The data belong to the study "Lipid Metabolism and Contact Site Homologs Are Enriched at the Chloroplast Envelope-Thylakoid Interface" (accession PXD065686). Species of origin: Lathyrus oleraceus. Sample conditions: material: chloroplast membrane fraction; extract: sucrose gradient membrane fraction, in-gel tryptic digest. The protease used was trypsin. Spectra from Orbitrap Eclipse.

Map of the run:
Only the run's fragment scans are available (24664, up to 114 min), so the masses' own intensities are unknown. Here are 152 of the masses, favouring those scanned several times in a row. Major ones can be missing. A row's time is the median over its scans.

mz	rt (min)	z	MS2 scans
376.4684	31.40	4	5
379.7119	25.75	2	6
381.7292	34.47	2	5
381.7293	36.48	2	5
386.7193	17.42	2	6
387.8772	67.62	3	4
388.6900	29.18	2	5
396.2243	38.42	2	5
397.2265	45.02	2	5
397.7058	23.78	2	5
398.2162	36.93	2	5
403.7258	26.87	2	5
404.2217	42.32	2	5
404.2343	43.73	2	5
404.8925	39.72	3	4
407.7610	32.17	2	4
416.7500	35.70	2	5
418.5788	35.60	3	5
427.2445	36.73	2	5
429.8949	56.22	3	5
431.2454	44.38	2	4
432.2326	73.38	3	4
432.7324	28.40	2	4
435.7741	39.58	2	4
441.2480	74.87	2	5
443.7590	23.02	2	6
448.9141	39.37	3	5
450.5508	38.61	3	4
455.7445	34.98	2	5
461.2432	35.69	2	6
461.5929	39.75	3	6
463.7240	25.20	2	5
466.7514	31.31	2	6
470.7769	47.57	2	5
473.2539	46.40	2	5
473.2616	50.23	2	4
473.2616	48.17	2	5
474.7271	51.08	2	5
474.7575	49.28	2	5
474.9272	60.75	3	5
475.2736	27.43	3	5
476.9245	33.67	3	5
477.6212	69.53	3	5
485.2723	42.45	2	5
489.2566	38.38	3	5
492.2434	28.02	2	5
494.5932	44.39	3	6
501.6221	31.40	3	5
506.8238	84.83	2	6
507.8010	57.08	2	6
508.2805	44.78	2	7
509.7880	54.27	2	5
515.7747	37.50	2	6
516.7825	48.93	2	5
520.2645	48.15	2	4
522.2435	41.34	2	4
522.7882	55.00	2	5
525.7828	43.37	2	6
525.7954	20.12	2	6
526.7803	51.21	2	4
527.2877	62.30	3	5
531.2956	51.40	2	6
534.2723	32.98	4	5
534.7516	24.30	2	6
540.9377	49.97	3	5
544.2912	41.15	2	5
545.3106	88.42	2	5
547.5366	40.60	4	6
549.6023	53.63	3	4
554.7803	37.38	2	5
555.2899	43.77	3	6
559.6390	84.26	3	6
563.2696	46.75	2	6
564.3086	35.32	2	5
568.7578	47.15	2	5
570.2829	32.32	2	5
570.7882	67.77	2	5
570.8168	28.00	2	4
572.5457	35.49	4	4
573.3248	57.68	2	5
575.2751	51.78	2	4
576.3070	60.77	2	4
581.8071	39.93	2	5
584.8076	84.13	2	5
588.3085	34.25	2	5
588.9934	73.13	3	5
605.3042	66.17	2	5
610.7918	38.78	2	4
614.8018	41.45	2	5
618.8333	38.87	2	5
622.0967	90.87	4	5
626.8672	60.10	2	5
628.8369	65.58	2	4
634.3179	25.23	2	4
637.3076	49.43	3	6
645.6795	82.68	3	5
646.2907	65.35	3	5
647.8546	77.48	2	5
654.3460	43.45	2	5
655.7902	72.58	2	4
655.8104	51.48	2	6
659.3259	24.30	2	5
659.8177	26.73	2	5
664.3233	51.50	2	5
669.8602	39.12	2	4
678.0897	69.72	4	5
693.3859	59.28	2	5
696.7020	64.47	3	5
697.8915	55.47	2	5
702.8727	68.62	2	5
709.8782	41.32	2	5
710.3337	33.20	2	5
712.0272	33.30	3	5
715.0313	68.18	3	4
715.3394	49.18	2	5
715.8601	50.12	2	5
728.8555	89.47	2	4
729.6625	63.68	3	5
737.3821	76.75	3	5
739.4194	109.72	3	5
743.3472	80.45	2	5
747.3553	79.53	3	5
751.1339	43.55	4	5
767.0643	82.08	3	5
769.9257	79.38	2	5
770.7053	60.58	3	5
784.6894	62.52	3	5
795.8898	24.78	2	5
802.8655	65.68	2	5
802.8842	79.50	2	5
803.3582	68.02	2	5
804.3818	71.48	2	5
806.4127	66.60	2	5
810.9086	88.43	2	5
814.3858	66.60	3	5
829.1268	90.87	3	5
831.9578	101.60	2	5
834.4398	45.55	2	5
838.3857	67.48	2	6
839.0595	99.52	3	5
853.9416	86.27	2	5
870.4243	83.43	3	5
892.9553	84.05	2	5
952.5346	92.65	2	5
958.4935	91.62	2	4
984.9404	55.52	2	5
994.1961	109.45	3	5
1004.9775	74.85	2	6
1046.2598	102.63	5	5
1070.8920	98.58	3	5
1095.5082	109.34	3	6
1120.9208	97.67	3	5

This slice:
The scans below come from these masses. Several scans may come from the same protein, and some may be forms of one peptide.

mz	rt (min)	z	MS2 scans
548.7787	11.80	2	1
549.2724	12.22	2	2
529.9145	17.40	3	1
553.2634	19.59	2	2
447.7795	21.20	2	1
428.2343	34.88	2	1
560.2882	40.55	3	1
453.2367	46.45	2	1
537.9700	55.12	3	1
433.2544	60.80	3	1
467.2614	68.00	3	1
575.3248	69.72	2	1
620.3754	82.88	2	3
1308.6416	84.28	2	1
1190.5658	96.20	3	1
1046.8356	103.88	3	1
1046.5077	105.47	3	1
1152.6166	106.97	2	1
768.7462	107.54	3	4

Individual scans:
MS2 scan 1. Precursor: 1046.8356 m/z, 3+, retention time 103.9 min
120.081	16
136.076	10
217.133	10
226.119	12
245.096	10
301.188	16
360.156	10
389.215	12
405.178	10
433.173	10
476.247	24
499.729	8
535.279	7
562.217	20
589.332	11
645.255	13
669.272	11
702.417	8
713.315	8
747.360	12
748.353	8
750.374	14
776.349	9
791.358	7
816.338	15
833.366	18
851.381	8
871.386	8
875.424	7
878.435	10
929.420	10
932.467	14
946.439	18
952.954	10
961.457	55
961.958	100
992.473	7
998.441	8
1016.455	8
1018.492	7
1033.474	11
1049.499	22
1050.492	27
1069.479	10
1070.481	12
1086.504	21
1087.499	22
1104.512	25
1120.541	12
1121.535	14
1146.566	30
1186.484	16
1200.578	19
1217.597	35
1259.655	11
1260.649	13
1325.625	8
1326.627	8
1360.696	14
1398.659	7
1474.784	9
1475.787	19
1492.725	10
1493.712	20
Best hit: QAYAHDFISALPN[Deamidated]GYETLVDDDLLSGGQK (prob. 90%)
Protein: ABC transporter B member 26 (KIW84_023056, A0A9D4YHW5)
Marked peaks: 120.081 -> imm(F) | 136.076 -> imm(Y) | 389.215 -> y4 | 433.173 -> int. PN[Deamidated]GY | 476.247 -> y5 | 562.217 -> int. PN[Deamidated]GYE | 589.332 -> y6 | 702.417 -> y7 | 816.338 -> b7-NH3 | 833.366 -> b7 | 929.420 -> b8-NH3 | 932.467 -> y9 | 946.439 -> b8 | 961.457 -> y18++ | 961.958 -> y18++ 13C | 1016.455 -> b9-NH3 | 1033.474 -> b9 | 1086.504 -> b10-H2O | 1087.499 -> b10-H2O 13C | 1104.512 -> b10 | 1146.566 -> y11 | 1200.578 -> b11-NH3 | 1217.597 -> b11 | 1259.655 -> y12 | 1260.649 -> y12 13C | 1360.696 -> y13

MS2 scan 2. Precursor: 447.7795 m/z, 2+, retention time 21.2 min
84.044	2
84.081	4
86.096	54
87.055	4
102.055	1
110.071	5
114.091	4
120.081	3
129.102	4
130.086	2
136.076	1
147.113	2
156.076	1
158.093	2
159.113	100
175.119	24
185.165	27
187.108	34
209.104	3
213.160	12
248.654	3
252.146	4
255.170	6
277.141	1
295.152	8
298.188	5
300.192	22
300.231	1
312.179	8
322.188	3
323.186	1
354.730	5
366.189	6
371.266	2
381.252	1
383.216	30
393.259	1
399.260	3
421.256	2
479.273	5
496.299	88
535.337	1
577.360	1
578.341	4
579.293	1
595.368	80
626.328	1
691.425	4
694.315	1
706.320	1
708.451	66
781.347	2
Best hit: SVIVIAHR (prob. 99%)
Protein: ABC transporter B member 26 (KIW84_023056, A0A9D4YHW5)
Marked peaks: 86.096 -> imm(L/I) | 110.071 -> imm(H) | 158.093 -> y1-NH3 | 159.113 -> a2 | 175.119 -> y1 | 185.165 -> int. VI-CO | 187.108 -> b2 | 209.104 -> int. AH | 213.160 -> int. VI | 248.654 -> y4++ | 295.152 -> y2-NH3 | 298.188 -> y5++ | 300.192 -> b3 | 312.179 -> y2 | 322.188 -> int. IAH | 354.730 -> y6++ | 366.189 -> y3-NH3 | 371.266 -> a4 | 381.252 -> b4-H2O | 383.216 -> y3 | 399.260 -> b4 | 421.256 -> int. VIAH | 479.273 -> y4-NH3 | 496.299 -> y4 | 578.341 -> y5-NH3 | 595.368 -> y5 | 691.425 -> y6-NH3 | 708.451 -> y6

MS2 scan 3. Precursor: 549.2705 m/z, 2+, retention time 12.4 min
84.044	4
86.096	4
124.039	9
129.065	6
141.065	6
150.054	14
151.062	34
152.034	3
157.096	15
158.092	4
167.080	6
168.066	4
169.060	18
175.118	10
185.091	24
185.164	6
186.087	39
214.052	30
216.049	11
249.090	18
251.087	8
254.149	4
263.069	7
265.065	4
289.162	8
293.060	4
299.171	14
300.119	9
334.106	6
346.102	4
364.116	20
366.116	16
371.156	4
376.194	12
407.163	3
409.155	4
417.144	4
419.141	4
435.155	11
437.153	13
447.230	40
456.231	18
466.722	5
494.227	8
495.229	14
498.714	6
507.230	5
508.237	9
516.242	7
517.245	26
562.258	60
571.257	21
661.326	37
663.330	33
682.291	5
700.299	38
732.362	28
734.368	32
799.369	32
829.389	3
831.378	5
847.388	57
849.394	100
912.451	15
Best hit: GQIVEN[Deamidated]GSHR (prob. 99%)
Protein: ABC transporter B member 26 (KIW84_023056, A0A9D4YHW5)
Marked peaks: 84.044 -> imm(E-H2O) | 86.096 -> imm(L/I) | 158.092 -> a2 | 169.060 -> b2-NH3 | 175.118 -> y1 | 186.087 -> b2 | 299.171 -> b3 | 456.231 -> y4 | 571.257 -> y5 | 700.299 -> y6 | 799.369 -> y7 | 912.451 -> y8

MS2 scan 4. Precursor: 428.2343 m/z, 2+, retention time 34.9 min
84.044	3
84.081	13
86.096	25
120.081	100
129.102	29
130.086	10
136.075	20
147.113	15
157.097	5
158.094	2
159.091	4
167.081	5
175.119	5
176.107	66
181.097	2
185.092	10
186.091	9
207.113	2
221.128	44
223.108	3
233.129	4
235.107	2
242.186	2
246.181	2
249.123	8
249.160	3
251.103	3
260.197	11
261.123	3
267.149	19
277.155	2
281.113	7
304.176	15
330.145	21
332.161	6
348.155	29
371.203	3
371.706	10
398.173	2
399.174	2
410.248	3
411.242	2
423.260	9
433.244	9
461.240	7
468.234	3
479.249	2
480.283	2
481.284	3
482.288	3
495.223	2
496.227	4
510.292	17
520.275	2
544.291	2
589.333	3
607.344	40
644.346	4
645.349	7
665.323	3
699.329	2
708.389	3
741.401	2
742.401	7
Best hit: FTPSYLK (prob. 99%)
Protein: Sugar phosphate transporter domain-containing protein (KIW84_062368, A0A9D4W529)
Marked peaks: 84.081 -> imm(K-NH3) | 86.096 -> imm(L/I) | 120.081 -> imm(F) | 129.102 -> y1-H2O | 130.086 -> y1-NH3 | 136.075 -> imm(Y) | 147.113 -> y1 | 157.097 -> int. PS-CO | 167.081 -> int. PS-H2O | 185.092 -> int. PS | 221.128 -> a2 | 223.108 -> int. SY-CO | 242.186 -> y2-H2O | 249.123 -> b2 | 249.160 -> int. YL-CO | 251.103 -> int. SY | 260.197 -> y2 | 277.155 -> int. YL | 304.176 -> y5++ | 330.145 -> int. PSY-H2O | 348.155 -> int. PSY | 423.260 -> y3 | 461.240 -> int. PSYL | 510.292 -> y4 | 589.333 -> y5-H2O | 607.344 -> y5 | 708.389 -> y6

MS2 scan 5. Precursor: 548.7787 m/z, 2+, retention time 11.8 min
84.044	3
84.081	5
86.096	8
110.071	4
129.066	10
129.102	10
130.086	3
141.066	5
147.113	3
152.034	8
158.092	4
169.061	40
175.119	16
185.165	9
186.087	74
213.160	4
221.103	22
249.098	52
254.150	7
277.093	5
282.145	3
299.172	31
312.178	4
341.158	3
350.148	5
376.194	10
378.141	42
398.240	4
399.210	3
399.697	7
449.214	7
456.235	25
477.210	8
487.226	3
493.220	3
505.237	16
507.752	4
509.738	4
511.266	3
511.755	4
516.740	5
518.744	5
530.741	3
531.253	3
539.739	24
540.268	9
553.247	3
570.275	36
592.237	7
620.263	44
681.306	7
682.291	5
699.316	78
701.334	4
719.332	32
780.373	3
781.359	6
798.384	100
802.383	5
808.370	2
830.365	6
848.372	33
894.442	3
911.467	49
Compared with scan 3, this peptide measures about 0.98 Da lighter. Recurring here: scan 3's b2, b3, y1 and y4. Moved by the same mass: that scan's y5 to 570.275, y6 to 699.316, y7 to 798.384, y8 to 911.467.
Best hit: GQIVENGSHR (prob. 99%)
Protein: ABC transporter B member 26 (KIW84_023056, A0A9D4YHW5)
Marked peaks: 84.044 -> imm(E-H2O) | 86.096 -> imm(L/I) | 110.071 -> imm(H) | 158.092 -> a2 | 169.061 -> b2-NH3 | 175.119 -> y1 | 185.165 -> int. IV-CO | 186.087 -> b2 | 213.160 -> int. IV | 282.145 -> b3-NH3 | 299.172 -> b3 | 312.178 -> y2 | 341.158 -> y6-H2O++ | 398.240 -> b4 | 399.210 -> y3 | 399.697 -> y7++ | 456.235 -> y4 | 511.266 -> y9-H2O++ | 511.755 -> y9-NH3++ | 540.268 -> prec-NH3++ | 553.247 -> y5-NH3 | 570.275 -> y5 | 681.306 -> y6-H2O | 682.291 -> y6-NH3 | 699.316 -> y6 | 780.373 -> y7-H2O | 781.359 -> y7-NH3 | 798.384 -> y7 | 894.442 -> y8-NH3 | 911.467 -> y8

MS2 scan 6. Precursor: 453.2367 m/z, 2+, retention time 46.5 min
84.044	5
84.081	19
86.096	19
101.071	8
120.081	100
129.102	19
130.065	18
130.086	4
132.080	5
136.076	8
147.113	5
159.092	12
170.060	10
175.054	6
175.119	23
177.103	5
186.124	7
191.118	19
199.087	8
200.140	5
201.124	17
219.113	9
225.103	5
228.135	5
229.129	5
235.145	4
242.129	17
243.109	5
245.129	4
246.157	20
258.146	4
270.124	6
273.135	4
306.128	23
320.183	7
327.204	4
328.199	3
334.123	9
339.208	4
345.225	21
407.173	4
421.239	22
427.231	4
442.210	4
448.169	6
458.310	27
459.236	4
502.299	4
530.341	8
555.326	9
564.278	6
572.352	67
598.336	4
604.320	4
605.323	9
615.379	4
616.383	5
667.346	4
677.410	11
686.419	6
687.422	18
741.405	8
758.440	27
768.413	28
Best hit: M[Oxidation]WNLVAR (prob. 99%)
Protein: ABC transporter B member 26 (KIW84_023056, A0A9D4YHW5)
Marked peaks: 86.096 -> imm(L/I) | 159.092 -> imm(W) | 175.119 -> y1 | 229.129 -> y2-NH3 | 246.157 -> y2 | 270.124 -> b2-CH4SO | 306.128 -> a2 | 327.204 -> int. NLV | 328.199 -> y3-NH3 | 334.123 -> b2 | 345.225 -> y3 | 421.239 -> prec-CH4SO++ | 448.169 -> b3 | 458.310 -> y4 | 555.326 -> y5-NH3 | 572.352 -> y5 | 741.405 -> y6-NH3 | 758.440 -> y6

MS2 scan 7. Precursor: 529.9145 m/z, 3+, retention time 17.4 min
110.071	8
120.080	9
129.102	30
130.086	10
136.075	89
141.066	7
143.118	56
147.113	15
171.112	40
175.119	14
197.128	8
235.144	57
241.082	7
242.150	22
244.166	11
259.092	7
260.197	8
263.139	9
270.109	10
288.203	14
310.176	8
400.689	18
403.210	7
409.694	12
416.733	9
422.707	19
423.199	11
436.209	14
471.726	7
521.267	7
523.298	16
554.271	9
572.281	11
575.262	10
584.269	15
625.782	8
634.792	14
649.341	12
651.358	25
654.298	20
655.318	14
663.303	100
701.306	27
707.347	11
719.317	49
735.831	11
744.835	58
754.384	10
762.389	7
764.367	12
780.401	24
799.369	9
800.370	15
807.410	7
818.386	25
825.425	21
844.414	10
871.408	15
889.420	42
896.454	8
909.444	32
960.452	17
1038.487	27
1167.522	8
Best hit: VYGTEEEEQGRYK (prob. 99%)
Protein: ABC transporter B member 26 (KIW84_023056, A0A9D4YHW5)
Marked peaks: 129.102 -> y1-H2O | 130.086 -> y1-NH3 | 136.075 -> imm(Y) | 147.113 -> y1 | 235.144 -> a2 | 241.082 -> int. EE-H2O | 259.092 -> int. EE | 263.139 -> b2 | 310.176 -> y2 | 523.298 -> y4 | 575.262 -> y9-H2O++ | 584.269 -> y9++ | 625.782 -> y10-H2O++ | 634.792 -> y10++ | 651.358 -> y5 | 654.298 -> y11-H2O++ | 663.303 -> y11++ | 735.831 -> y12-H2O++ | 744.835 -> y12++ | 762.389 -> y6-H2O | 780.401 -> y6 | 909.444 -> y7 | 1038.487 -> y8 | 1167.522 -> y9

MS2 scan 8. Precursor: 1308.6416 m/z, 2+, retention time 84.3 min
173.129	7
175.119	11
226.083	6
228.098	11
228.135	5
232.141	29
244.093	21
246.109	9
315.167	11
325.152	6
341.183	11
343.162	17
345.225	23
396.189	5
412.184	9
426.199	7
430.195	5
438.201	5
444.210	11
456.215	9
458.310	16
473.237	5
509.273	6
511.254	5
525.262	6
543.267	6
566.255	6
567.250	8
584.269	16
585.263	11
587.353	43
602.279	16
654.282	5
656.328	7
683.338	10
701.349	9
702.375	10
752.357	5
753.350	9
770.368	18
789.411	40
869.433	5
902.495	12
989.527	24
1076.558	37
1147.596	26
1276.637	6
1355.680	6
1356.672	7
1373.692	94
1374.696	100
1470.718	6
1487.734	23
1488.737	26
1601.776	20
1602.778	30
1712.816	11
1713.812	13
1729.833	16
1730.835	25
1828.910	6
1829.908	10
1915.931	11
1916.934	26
Best hit: SASINEVSVQNNPEASSISDEILGR (prob. 99%)
Protein: ABC transporter B member 26 (KIW84_023056, A0A9D4YHW5)
Marked peaks: 175.119 -> y1 | 226.083 -> int. NE-H2O | 228.098 -> b3-H2O | 228.135 -> int. IN | 232.141 -> y2 | 244.093 -> int. NE | 246.109 -> b3 | 315.167 -> int. SIN | 325.152 -> int. NEV-H2O | 341.183 -> b4-H2O | 343.162 -> int. NEV | 345.225 -> y3 | 412.184 -> int. NPEA | 430.195 -> int. NEVS | 444.210 -> int. SINE | 458.310 -> y4 | 473.237 -> b5 | 584.269 -> b6-H2O | 587.353 -> y5 | 602.279 -> b6 | 683.338 -> b7-H2O | 701.349 -> b7 | 702.375 -> y6 | 770.368 -> b8-H2O | 789.411 -> y7 | 869.433 -> b9-H2O | 902.495 -> y8 | 989.527 -> y9 | 1076.558 -> y10 | 1147.596 -> y11 | 1276.637 -> y12 | 1355.680 -> y13-H2O | 1356.672 -> y13-NH3 | 1373.692 -> y13 | 1374.696 -> y13 13C | 1470.718 -> y14-NH3 | 1487.734 -> y14 | 1488.737 -> y14 13C | 1601.776 -> y15 | 1602.778 -> y15 13C | 1712.816 -> y16-NH3 | 1713.812 -> y16-NH3 13C | 1729.833 -> y16 | 1730.835 -> y16 13C | 1828.910 -> y17 | 1829.908 -> y17 13C | 1915.931 -> y18

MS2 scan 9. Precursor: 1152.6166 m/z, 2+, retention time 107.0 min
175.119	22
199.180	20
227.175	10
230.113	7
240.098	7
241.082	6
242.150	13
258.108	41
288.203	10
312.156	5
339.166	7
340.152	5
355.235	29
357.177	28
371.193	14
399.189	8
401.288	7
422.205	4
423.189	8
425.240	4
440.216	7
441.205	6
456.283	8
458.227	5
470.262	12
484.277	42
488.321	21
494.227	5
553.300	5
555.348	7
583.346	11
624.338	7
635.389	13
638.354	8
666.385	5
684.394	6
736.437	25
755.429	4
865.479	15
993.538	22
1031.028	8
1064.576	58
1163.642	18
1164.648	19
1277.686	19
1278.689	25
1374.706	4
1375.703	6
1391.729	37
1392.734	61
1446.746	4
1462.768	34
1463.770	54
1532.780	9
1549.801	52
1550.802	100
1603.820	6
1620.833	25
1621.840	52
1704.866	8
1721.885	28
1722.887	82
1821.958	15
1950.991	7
Best hit: LIQEVTASANNVAQETFSLIR (prob. 99%)
Protein: ABC transporter B member 26 (KIW84_023056, A0A9D4YHW5)
Marked peaks: 175.119 -> y1 | 199.180 -> a2 | 227.175 -> b2 | 230.113 -> int. ASA | 240.098 -> int. QE-H2O | 242.150 -> int. IQ | 258.108 -> int. QE | 288.203 -> y2 | 339.166 -> int. QEV-H2O | 355.235 -> b3 | 357.177 -> int. QEV | 371.193 -> int. IQE | 401.288 -> y3 | 456.283 -> a4 | 458.227 -> int. QEVT | 470.262 -> int. IQEV | 484.277 -> b4 | 488.321 -> y4 | 555.348 -> a5 | 583.346 -> b5 | 635.389 -> y5 | 666.385 -> b6-H2O | 684.394 -> b6 | 736.437 -> y6 | 755.429 -> b7 | 865.479 -> y7 | 993.538 -> y8 | 1064.576 -> y9 | 1163.642 -> y10 | 1164.648 -> y10 13C | 1277.686 -> y11 | 1278.689 -> y11 13C | 1374.706 -> y12-NH3 | 1375.703 -> y12-NH3 13C | 1391.729 -> y12 | 1392.734 -> y12 13C | 1462.768 -> y13 | 1463.770 -> y13 13C | 1532.780 -> y14-NH3 | 1549.801 -> y14 | 1603.820 -> y15-NH3 | 1620.833 -> y15 | 1704.866 -> y16-NH3 | 1721.885 -> y16

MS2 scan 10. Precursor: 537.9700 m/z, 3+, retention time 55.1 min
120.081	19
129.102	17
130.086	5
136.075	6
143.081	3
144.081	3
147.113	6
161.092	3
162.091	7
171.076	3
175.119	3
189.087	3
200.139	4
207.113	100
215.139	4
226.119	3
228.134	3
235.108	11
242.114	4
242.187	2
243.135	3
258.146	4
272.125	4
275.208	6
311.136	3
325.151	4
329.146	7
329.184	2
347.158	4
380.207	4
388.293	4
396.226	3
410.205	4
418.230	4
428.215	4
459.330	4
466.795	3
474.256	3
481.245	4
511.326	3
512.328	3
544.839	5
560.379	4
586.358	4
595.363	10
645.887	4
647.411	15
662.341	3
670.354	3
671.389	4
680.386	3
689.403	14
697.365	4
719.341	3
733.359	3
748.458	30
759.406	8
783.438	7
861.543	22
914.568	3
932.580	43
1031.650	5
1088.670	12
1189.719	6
Best hit: SFSTTGVALTSTALKK (prob. 99%)
Protein: Voltage-dependent anion-selective channel protein 2 (KIW84_025012, A0A9D4YH14)
Marked peaks: 120.081 -> imm(F) | 129.102 -> y1-H2O | 130.086 -> y1-NH3 | 147.113 -> y1 | 161.092 -> int. ST-CO | 171.076 -> int. ST-H2O | 189.087 -> int. ST | 207.113 -> a2 | 215.139 -> int. LT | 228.134 -> int. GVA | 235.108 -> b2 | 242.187 -> int. LK | 258.146 -> int. TGV | 275.208 -> y2 | 329.184 -> int. TGVA | 347.158 -> int. STTG | 388.293 -> y3 | 459.330 -> y4 | 466.795 -> y9++ | 544.839 -> y11++ | 560.379 -> y5 | 586.358 -> y12-H2O++ | 595.363 -> y12++ | 645.887 -> y13++ | 647.411 -> y6 | 689.403 -> y14++ | 733.359 -> b8-H2O | 748.458 -> y7 | 861.543 -> y8 | 914.568 -> y9-H2O | 932.580 -> y9 | 1031.650 -> y10 | 1088.670 -> y11 | 1189.719 -> y12

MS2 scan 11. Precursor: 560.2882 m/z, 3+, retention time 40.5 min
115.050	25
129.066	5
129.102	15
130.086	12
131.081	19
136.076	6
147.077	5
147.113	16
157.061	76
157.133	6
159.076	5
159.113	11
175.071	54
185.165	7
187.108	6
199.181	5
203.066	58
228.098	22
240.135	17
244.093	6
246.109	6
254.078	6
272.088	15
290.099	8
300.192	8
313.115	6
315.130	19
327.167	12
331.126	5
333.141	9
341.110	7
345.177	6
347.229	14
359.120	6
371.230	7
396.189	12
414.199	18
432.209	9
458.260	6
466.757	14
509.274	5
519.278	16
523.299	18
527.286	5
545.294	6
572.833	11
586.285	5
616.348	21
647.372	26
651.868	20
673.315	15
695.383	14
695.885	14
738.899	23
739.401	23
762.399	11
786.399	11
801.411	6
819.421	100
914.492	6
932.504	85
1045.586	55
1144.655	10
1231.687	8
Best hit: SDSSASVIIGDKGDSIK (prob. 99%)
Protein: Voltage-dependent anion-selective channel protein 2 (KIW84_025012, A0A9D4YH14)
Marked peaks: 129.102 -> y1-H2O | 130.086 -> y1-NH3 | 131.081 -> int. SA-CO | 147.113 -> y1 | 159.076 -> int. SA | 159.113 -> int. SV-CO | 175.071 -> a2 | 187.108 -> int. SV | 203.066 -> b2 | 228.098 -> int. SSA-H2O | 246.109 -> int. SSA | 272.088 -> b3-H2O | 290.099 -> b3 | 300.192 -> int. SVI | 333.141 -> int. SSAS | 345.177 -> int. SASV | 347.229 -> y3 | 359.120 -> b4-H2O | 371.230 -> int. ASVI | 466.757 -> y9++ | 519.278 -> y5 | 523.299 -> y10++ | 572.833 -> y11++ | 616.348 -> y12++ | 647.372 -> y6 | 651.868 -> y13++ | 695.383 -> y14++ | 695.885 -> y14++ 13C | 738.899 -> y15++ | 739.401 -> y15++ 13C | 762.399 -> y7 | 801.411 -> y8-H2O | 819.421 -> y8 | 914.492 -> y9-H2O | 932.504 -> y9 | 1045.586 -> y10 | 1144.655 -> y11 | 1231.687 -> y12

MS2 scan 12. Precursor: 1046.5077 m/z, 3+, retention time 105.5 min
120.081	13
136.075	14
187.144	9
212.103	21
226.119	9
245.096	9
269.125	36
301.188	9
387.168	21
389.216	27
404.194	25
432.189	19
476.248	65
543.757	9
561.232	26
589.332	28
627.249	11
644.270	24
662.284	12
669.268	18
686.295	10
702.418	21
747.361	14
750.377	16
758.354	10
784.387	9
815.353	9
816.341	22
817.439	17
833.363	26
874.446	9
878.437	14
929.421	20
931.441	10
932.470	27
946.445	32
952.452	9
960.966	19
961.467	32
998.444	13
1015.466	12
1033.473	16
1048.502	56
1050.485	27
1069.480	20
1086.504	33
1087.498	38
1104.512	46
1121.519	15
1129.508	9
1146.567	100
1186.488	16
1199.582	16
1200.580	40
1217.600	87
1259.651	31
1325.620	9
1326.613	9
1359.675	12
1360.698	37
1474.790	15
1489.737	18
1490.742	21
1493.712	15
Compared with scan 1, this peptide measures about 0.98 Da lighter. Shared peaks include that scan's y4, y5, y6, y7, y9, y11, y12 and y13. Moved by the same mass, divided by the ion's charge: that scan's y18++ to 960.966.
Best hit: QAYAHDFISALPNGYETLVDDDLLSGGQK (prob. 99%)
Protein: ABC transporter B member 26 (KIW84_023056, A0A9D4YHW5)
Marked peaks: 120.081 -> imm(F) | 136.075 -> imm(Y) | 212.103 -> int. PN | 269.125 -> int. PNG | 389.216 -> y4 | 432.189 -> int. PNGY | 476.248 -> y5 | 543.757 -> b10-H2O++ | 561.232 -> int. PNGYE | 589.332 -> y6 | 662.284 -> int. PNGYET | 669.268 -> b6-NH3 | 686.295 -> b6 | 702.418 -> y7 | 815.353 -> b7-H2O | 816.341 -> b7-NH3 | 817.439 -> y8 | 833.363 -> b7 | 929.421 -> b8-NH3 | 932.470 -> y9 | 946.445 -> b8 | 952.452 -> y18-NH3++ | 960.966 -> y18++ | 961.467 -> y18++ 13C | 1015.466 -> b9-H2O | 1033.473 -> b9 | 1086.504 -> b10-H2O | 1087.498 -> b10-NH3 | 1104.512 -> b10 | 1146.567 -> y11 | 1199.582 -> b11-H2O | 1200.580 -> b11-NH3 | 1217.600 -> b11 | 1259.651 -> y12 | 1360.698 -> y13 | 1489.737 -> y14 | 1490.742 -> y14 13C

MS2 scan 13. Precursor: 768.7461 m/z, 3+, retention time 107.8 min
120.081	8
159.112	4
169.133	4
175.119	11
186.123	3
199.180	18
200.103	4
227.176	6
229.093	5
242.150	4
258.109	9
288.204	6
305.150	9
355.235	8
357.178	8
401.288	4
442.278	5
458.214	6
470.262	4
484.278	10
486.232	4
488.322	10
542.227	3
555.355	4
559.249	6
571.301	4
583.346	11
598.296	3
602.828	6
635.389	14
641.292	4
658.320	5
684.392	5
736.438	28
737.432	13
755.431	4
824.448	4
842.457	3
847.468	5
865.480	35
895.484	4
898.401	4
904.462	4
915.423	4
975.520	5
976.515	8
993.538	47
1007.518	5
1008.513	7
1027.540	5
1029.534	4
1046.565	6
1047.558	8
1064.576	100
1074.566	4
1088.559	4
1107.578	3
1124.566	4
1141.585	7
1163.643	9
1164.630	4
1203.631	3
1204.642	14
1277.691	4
Same neutral mass as scan 9, at another charge. Recurring here: scan 9's y4, y5, y6, y7, y8, y9, y10 and y11.
Best hit: LIQEVTASANNVAQETFSLIR (prob. 99%)
Protein: ABC transporter B member 26 (KIW84_023056, A0A9D4YHW5)
Marked peaks: 120.081 -> imm(F) | 175.119 -> y1 | 199.180 -> a2 | 200.103 -> int. AQ | 227.176 -> b2 | 229.093 -> int. NN | 242.150 -> int. IQ | 258.109 -> int. QE | 288.204 -> y2 | 355.235 -> b3 | 357.178 -> int. QEV | 401.288 -> y3 | 470.262 -> int. IQEV | 484.278 -> b4 | 488.322 -> y4 | 555.355 -> a5 | 583.346 -> b5 | 635.389 -> y5 | 684.392 -> b6 | 736.438 -> y6 | 755.431 -> b7 | 824.448 -> b8-H2O | 842.457 -> b8 | 847.468 -> y7-H2O | 865.480 -> y7 | 895.484 -> b9-H2O | 975.520 -> y8-H2O | 976.515 -> y8-NH3 | 993.538 -> y8 | 1027.540 -> b10 | 1046.565 -> y9-H2O | 1047.558 -> y9-NH3 | 1064.576 -> y9 | 1124.566 -> b11-NH3 | 1141.585 -> b11 | 1163.643 -> y10 | 1277.691 -> y11

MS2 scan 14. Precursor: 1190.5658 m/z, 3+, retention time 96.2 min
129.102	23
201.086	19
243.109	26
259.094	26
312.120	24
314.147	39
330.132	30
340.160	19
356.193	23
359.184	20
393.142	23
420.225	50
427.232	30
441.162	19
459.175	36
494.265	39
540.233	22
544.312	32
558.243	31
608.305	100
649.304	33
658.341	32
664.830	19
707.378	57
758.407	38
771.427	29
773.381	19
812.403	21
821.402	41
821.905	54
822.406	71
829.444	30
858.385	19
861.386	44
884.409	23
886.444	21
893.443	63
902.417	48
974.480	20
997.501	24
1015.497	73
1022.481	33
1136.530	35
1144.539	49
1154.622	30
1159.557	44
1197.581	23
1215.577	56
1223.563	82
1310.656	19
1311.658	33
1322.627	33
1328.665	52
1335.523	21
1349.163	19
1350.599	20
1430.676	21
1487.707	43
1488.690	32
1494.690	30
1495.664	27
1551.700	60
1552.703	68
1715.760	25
Best hit: EAEEVSKEIEALGGQALTYGGDVSNEADVNSM[Oxidation]IK (prob. 99%)
Protein: 3-oxoacyl-[acyl-carrier-protein] reductase (KIW84_052854, A0A9D5AFT2)
Marked peaks: 129.102 -> y1-H2O | 201.086 -> b2 | 243.109 -> int. GGQ | 259.094 -> int. EE | 312.120 -> b3-H2O | 314.147 -> int. GGQA | 330.132 -> b3 | 356.193 -> int. LGGQ | 393.142 -> int. YGGD | 441.162 -> b4-H2O | 459.175 -> b4 | 494.265 -> y4 | 540.233 -> b5-H2O | 544.312 -> y5-CH4SO | 558.243 -> b5 | 608.305 -> y5 | 664.830 -> b12++ | 707.378 -> y6 | 758.407 -> y7-CH4SO | 812.403 -> b16-H2O++ | 821.402 -> b16++ | 821.905 -> b16++ 13C | 822.406 -> y7 | 829.444 -> y8-CH4SO | 884.409 -> b8-H2O | 893.443 -> y8 | 902.417 -> b8 | 1015.497 -> b9 | 1022.481 -> y9 | 1136.530 -> y10 | 1144.539 -> b10 | 1159.557 -> y11-CH4SO | 1197.581 -> b11-H2O | 1215.577 -> b11 | 1223.563 -> y11 | 1310.656 -> b12-H2O | 1322.627 -> y12 | 1328.665 -> b12 | 1430.676 -> y14-CH4SO | 1487.707 -> y15-CH4SO | 1494.690 -> y14 | 1551.700 -> y15 | 1552.703 -> y15 13C

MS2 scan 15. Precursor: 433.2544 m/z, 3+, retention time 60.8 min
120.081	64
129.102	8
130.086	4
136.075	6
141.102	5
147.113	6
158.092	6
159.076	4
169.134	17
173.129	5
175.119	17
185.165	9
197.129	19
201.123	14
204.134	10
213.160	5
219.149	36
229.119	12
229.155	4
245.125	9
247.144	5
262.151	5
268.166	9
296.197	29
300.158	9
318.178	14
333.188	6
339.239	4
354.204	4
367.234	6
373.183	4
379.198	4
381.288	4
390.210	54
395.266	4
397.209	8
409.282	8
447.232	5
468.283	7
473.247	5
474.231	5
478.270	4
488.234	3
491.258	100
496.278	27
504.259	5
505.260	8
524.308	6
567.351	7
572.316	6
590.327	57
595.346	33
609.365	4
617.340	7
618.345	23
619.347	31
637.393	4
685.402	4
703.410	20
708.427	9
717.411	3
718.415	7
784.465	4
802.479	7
Best hit: VEAPVVIVTGASR (prob. 99%)
Protein: 3-oxoacyl-[acyl-carrier-protein] reductase (KIW84_052854, A0A9D5AFT2)
Marked peaks: 158.092 -> y1-NH3 | 159.076 -> int. TG | 169.134 -> int. PV-CO | 175.119 -> y1 | 185.165 -> int. VI-CO | 197.129 -> int. PV | 201.123 -> a2 | 213.160 -> int. VI | 229.119 -> b2 | 245.125 -> y2-NH3 | 262.151 -> y2 | 268.166 -> int. APV | 296.197 -> int. PVV | 300.158 -> b3 | 333.188 -> y3 | 367.234 -> int. APVV | 373.183 -> y4-NH3 | 379.198 -> b4-H2O | 390.210 -> y4 | 397.209 -> b4 | 409.282 -> int. PVVI | 468.283 -> a5 | 473.247 -> y5-H2O | 474.231 -> y5-NH3 | 478.270 -> b5-H2O | 491.258 -> y5 | 496.278 -> b5 | 567.351 -> a6 | 572.316 -> y6-H2O | 590.327 -> y6 | 595.346 -> b6 | 685.402 -> y7-H2O | 703.410 -> y7 | 708.427 -> b7 | 784.465 -> y8-H2O | 802.479 -> y8

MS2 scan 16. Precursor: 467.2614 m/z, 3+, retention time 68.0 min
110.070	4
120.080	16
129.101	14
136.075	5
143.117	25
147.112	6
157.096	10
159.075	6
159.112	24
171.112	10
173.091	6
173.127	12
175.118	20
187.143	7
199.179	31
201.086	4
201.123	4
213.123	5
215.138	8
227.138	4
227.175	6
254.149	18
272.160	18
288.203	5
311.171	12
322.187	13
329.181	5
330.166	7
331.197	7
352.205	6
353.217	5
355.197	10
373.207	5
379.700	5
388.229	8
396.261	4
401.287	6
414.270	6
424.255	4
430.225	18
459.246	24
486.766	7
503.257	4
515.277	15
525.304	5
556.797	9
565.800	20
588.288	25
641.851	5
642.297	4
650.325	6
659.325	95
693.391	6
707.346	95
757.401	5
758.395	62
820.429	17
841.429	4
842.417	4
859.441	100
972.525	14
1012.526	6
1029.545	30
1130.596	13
Best hit: VGLTGLTVAEHFR (prob. 99%)
Protein: ATP synthase subunit beta (KIW84_065960, A0A9D4WEE2)
Marked peaks: 110.070 -> imm(H) | 120.080 -> imm(F) | 129.101 -> a2 | 143.117 -> int. GL-CO | 157.096 -> b2 | 159.075 -> int. TG | 171.112 -> int. GL | 173.091 -> int. AE-CO | 173.127 -> int. TV-CO | 175.118 -> y1 | 187.143 -> int. LT-CO | 201.086 -> int. AE | 201.123 -> int. TV | 215.138 -> int. LT | 254.149 -> int. GLT-H2O | 272.160 -> int. GLT | 322.187 -> y2 | 329.181 -> int. GLTG | 330.166 -> y5++ | 353.217 -> b4-H2O | 373.207 -> int. TGLT | 379.700 -> y6++ | 430.225 -> y7++ | 459.246 -> y3 | 486.766 -> y8++ | 515.277 -> y9++ | 556.797 -> y10-H2O++ | 565.800 -> y10++ | 588.288 -> y4 | 641.851 -> y12-H2O++ | 642.297 -> y5-NH3 | 659.325 -> y5 | 758.395 -> y6 | 841.429 -> y7-H2O | 842.417 -> y7-NH3 | 859.441 -> y7 | 972.525 -> y8 | 1012.526 -> y9-NH3 | 1029.545 -> y9 | 1130.596 -> y10

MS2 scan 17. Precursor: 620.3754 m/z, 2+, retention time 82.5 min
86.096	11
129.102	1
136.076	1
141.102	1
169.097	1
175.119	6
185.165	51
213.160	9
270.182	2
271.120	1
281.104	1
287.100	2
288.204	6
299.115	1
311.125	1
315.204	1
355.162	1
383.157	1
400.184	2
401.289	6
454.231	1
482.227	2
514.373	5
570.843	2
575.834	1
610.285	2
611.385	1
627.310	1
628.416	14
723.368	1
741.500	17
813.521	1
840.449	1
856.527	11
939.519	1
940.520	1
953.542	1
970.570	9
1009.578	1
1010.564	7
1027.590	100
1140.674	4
Best hit: VIGNDLNLILR (prob. 99%)
Protein: ABC transporter B member 26 (KIW84_023056, A0A9D4YHW5)
Marked peaks: 86.096 -> imm(L/I) | 175.119 -> y1 | 185.165 -> a2 | 213.160 -> b2 | 270.182 -> b3 | 287.100 -> int. GND | 288.204 -> y2 | 400.184 -> int. IGND | 401.289 -> y3 | 482.227 -> b5-NH3 | 514.373 -> y4 | 570.843 -> y10++ | 611.385 -> y5-NH3 | 628.416 -> y5 | 741.500 -> y6 | 856.527 -> y7 | 953.542 -> y8-NH3 | 970.570 -> y8 | 1009.578 -> y9-H2O | 1010.564 -> y9-NH3 | 1027.590 -> y9 | 1140.674 -> y10

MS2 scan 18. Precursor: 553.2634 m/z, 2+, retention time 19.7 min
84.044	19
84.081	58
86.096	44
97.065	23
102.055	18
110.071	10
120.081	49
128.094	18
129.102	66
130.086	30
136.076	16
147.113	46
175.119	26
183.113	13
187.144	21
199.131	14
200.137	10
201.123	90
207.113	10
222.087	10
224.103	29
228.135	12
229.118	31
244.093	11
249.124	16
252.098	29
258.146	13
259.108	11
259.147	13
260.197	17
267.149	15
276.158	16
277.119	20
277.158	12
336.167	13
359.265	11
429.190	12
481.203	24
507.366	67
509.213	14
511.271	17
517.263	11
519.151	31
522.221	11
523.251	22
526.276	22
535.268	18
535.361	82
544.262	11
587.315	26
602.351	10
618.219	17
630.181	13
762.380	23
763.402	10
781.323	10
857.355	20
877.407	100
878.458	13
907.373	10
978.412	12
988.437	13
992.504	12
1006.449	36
Best hit: VEDC[Carbamidomethyl]NEVIK (prob. 99%)
Protein: RRM domain-containing protein (KIW84_063444, A0A9D4W9I7)
Marked peaks: 84.044 -> imm(E-H2O) | 84.081 -> imm(K-NH3) | 86.096 -> imm(L/I) | 102.055 -> imm(E) | 129.102 -> y1-H2O | 130.086 -> y1-NH3 | 147.113 -> y1 | 201.123 -> a2 | 229.118 -> b2 | 260.197 -> y2 | 359.265 -> y3 | 519.151 -> int. EDC[Carbamidomethyl]N | 544.262 -> prec-H2O++ | 602.351 -> y5 | 618.219 -> b5 | 762.380 -> y6 | 877.407 -> y7 | 988.437 -> y8-H2O | 1006.449 -> y8

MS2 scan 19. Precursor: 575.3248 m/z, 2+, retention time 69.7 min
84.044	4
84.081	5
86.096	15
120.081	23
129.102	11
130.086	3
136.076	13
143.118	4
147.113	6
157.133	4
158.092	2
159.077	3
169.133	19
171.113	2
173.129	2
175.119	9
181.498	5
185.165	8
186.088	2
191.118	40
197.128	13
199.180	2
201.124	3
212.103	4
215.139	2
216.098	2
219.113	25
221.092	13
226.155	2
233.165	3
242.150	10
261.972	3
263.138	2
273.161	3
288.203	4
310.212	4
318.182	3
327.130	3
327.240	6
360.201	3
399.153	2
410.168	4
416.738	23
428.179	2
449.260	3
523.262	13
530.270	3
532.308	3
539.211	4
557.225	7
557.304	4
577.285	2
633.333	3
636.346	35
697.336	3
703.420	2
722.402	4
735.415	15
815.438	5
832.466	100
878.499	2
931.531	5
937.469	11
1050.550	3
Best hit: AFVPVLYNAR (prob. 99%)
Protein: DUF7733 domain-containing protein (KIW84_065345, A0A9D5AA18)
Marked peaks: 86.096 -> imm(L/I) | 120.081 -> imm(F) | 136.076 -> imm(Y) | 158.092 -> y1-NH3 | 169.133 -> int. VP-CO | 175.119 -> y1 | 186.088 -> int. NA | 191.118 -> a2 | 197.128 -> int. VP | 219.113 -> b2 | 310.212 -> int. PVL | 318.182 -> b3 | 360.201 -> y3 | 416.738 -> y7++ | 523.262 -> y4 | 636.346 -> y5 | 735.415 -> y6 | 815.438 -> y7-NH3 | 832.466 -> y7 | 931.531 -> y8

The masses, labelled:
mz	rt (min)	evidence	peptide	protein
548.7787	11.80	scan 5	GQIVENGSHR	ABC transporter B member 26 (A0A9D4YHW5)
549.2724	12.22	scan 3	GQIVEN[Deamidated]GSHR	ABC transporter B member 26 (A0A9D4YHW5)
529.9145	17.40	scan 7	VYGTEEEEQGRYK	ABC transporter B member 26 (A0A9D4YHW5)
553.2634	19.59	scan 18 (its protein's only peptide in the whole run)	VEDC[Carbamidomethyl]NEVIK	RRM domain-containing protein (A0A9D4W9I7) (rests on one peptide)
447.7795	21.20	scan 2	SVIVIAHR	ABC transporter B member 26 (A0A9D4YHW5)
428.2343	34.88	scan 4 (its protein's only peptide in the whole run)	FTPSYLK	Sugar phosphate transporter domain-containing protein (A0A9D4W529) (rests on one peptide)
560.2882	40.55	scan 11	SDSSASVIIGDKGDSIK	Voltage-dependent anion-selective channel protein 2 (A0A9D4YH14)
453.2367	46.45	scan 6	M[Oxidation]WNLVAR	ABC transporter B member 26 (A0A9D4YHW5)
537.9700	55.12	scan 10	SFSTTGVALTSTALKK	Voltage-dependent anion-selective channel protein 2 (A0A9D4YH14)
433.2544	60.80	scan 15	VEAPVVIVTGASR	3-oxoacyl-[acyl-carrier-protein] reductase (A0A9D5AFT2)
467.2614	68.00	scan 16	VGLTGLTVAEHFR	ATP synthase subunit beta (A0A9D4WEE2)
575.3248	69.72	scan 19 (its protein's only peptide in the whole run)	AFVPVLYNAR	DUF7733 domain-containing protein (A0A9D5AA18) (rests on one peptide)
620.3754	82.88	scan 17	VIGNDLNLILR	ABC transporter B member 26 (A0A9D4YHW5)
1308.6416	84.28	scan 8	SASINEVSVQNNPEASSISDEILGR	ABC transporter B member 26 (A0A9D4YHW5)
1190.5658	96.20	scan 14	EAEEVSKEIEALGGQALTYGGDVSNEADVNSM[Oxidation]IK	3-oxoacyl-[acyl-carrier-protein] reductase (A0A9D5AFT2)
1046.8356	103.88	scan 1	QAYAHDFISALPN[Deamidated]GYETLVDDDLLSGGQK	ABC transporter B member 26 (A0A9D4YHW5)
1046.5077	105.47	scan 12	QAYAHDFISALPNGYETLVDDDLLSGGQK	ABC transporter B member 26 (A0A9D4YHW5)
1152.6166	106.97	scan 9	LIQEVTASANNVAQETFSLIR	ABC transporter B member 26 (A0A9D4YHW5)
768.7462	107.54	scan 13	LIQEVTASANNVAQETFSLIR	ABC transporter B member 26 (A0A9D4YHW5)

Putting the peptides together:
- Scans 1, 2, 3, 5, 6, 7, 8, 9, 12, 13 and 17: 8 peptides of ABC transporter B member 26 (KIW84_023056, A0A9D4YHW5). These scans cover residues 60-84, 126-132, 294-304, 351-371, 375-387, 615-643, 692-699 and 715-724 of its 784 residues.
- Scans 10 and 11: 2 peptides of Voltage-dependent anion-selective channel protein 2 (KIW84_025012, A0A9D4YH14). These scans cover residues 65-80 and 199-215 of its 308 residues.
- Scans 14 and 15: 2 peptides of 3-oxoacyl-[acyl-carrier-protein] reductase (KIW84_052854, A0A9D5AFT2). These scans cover residues 75-87 and 114-147 of its 320 residues.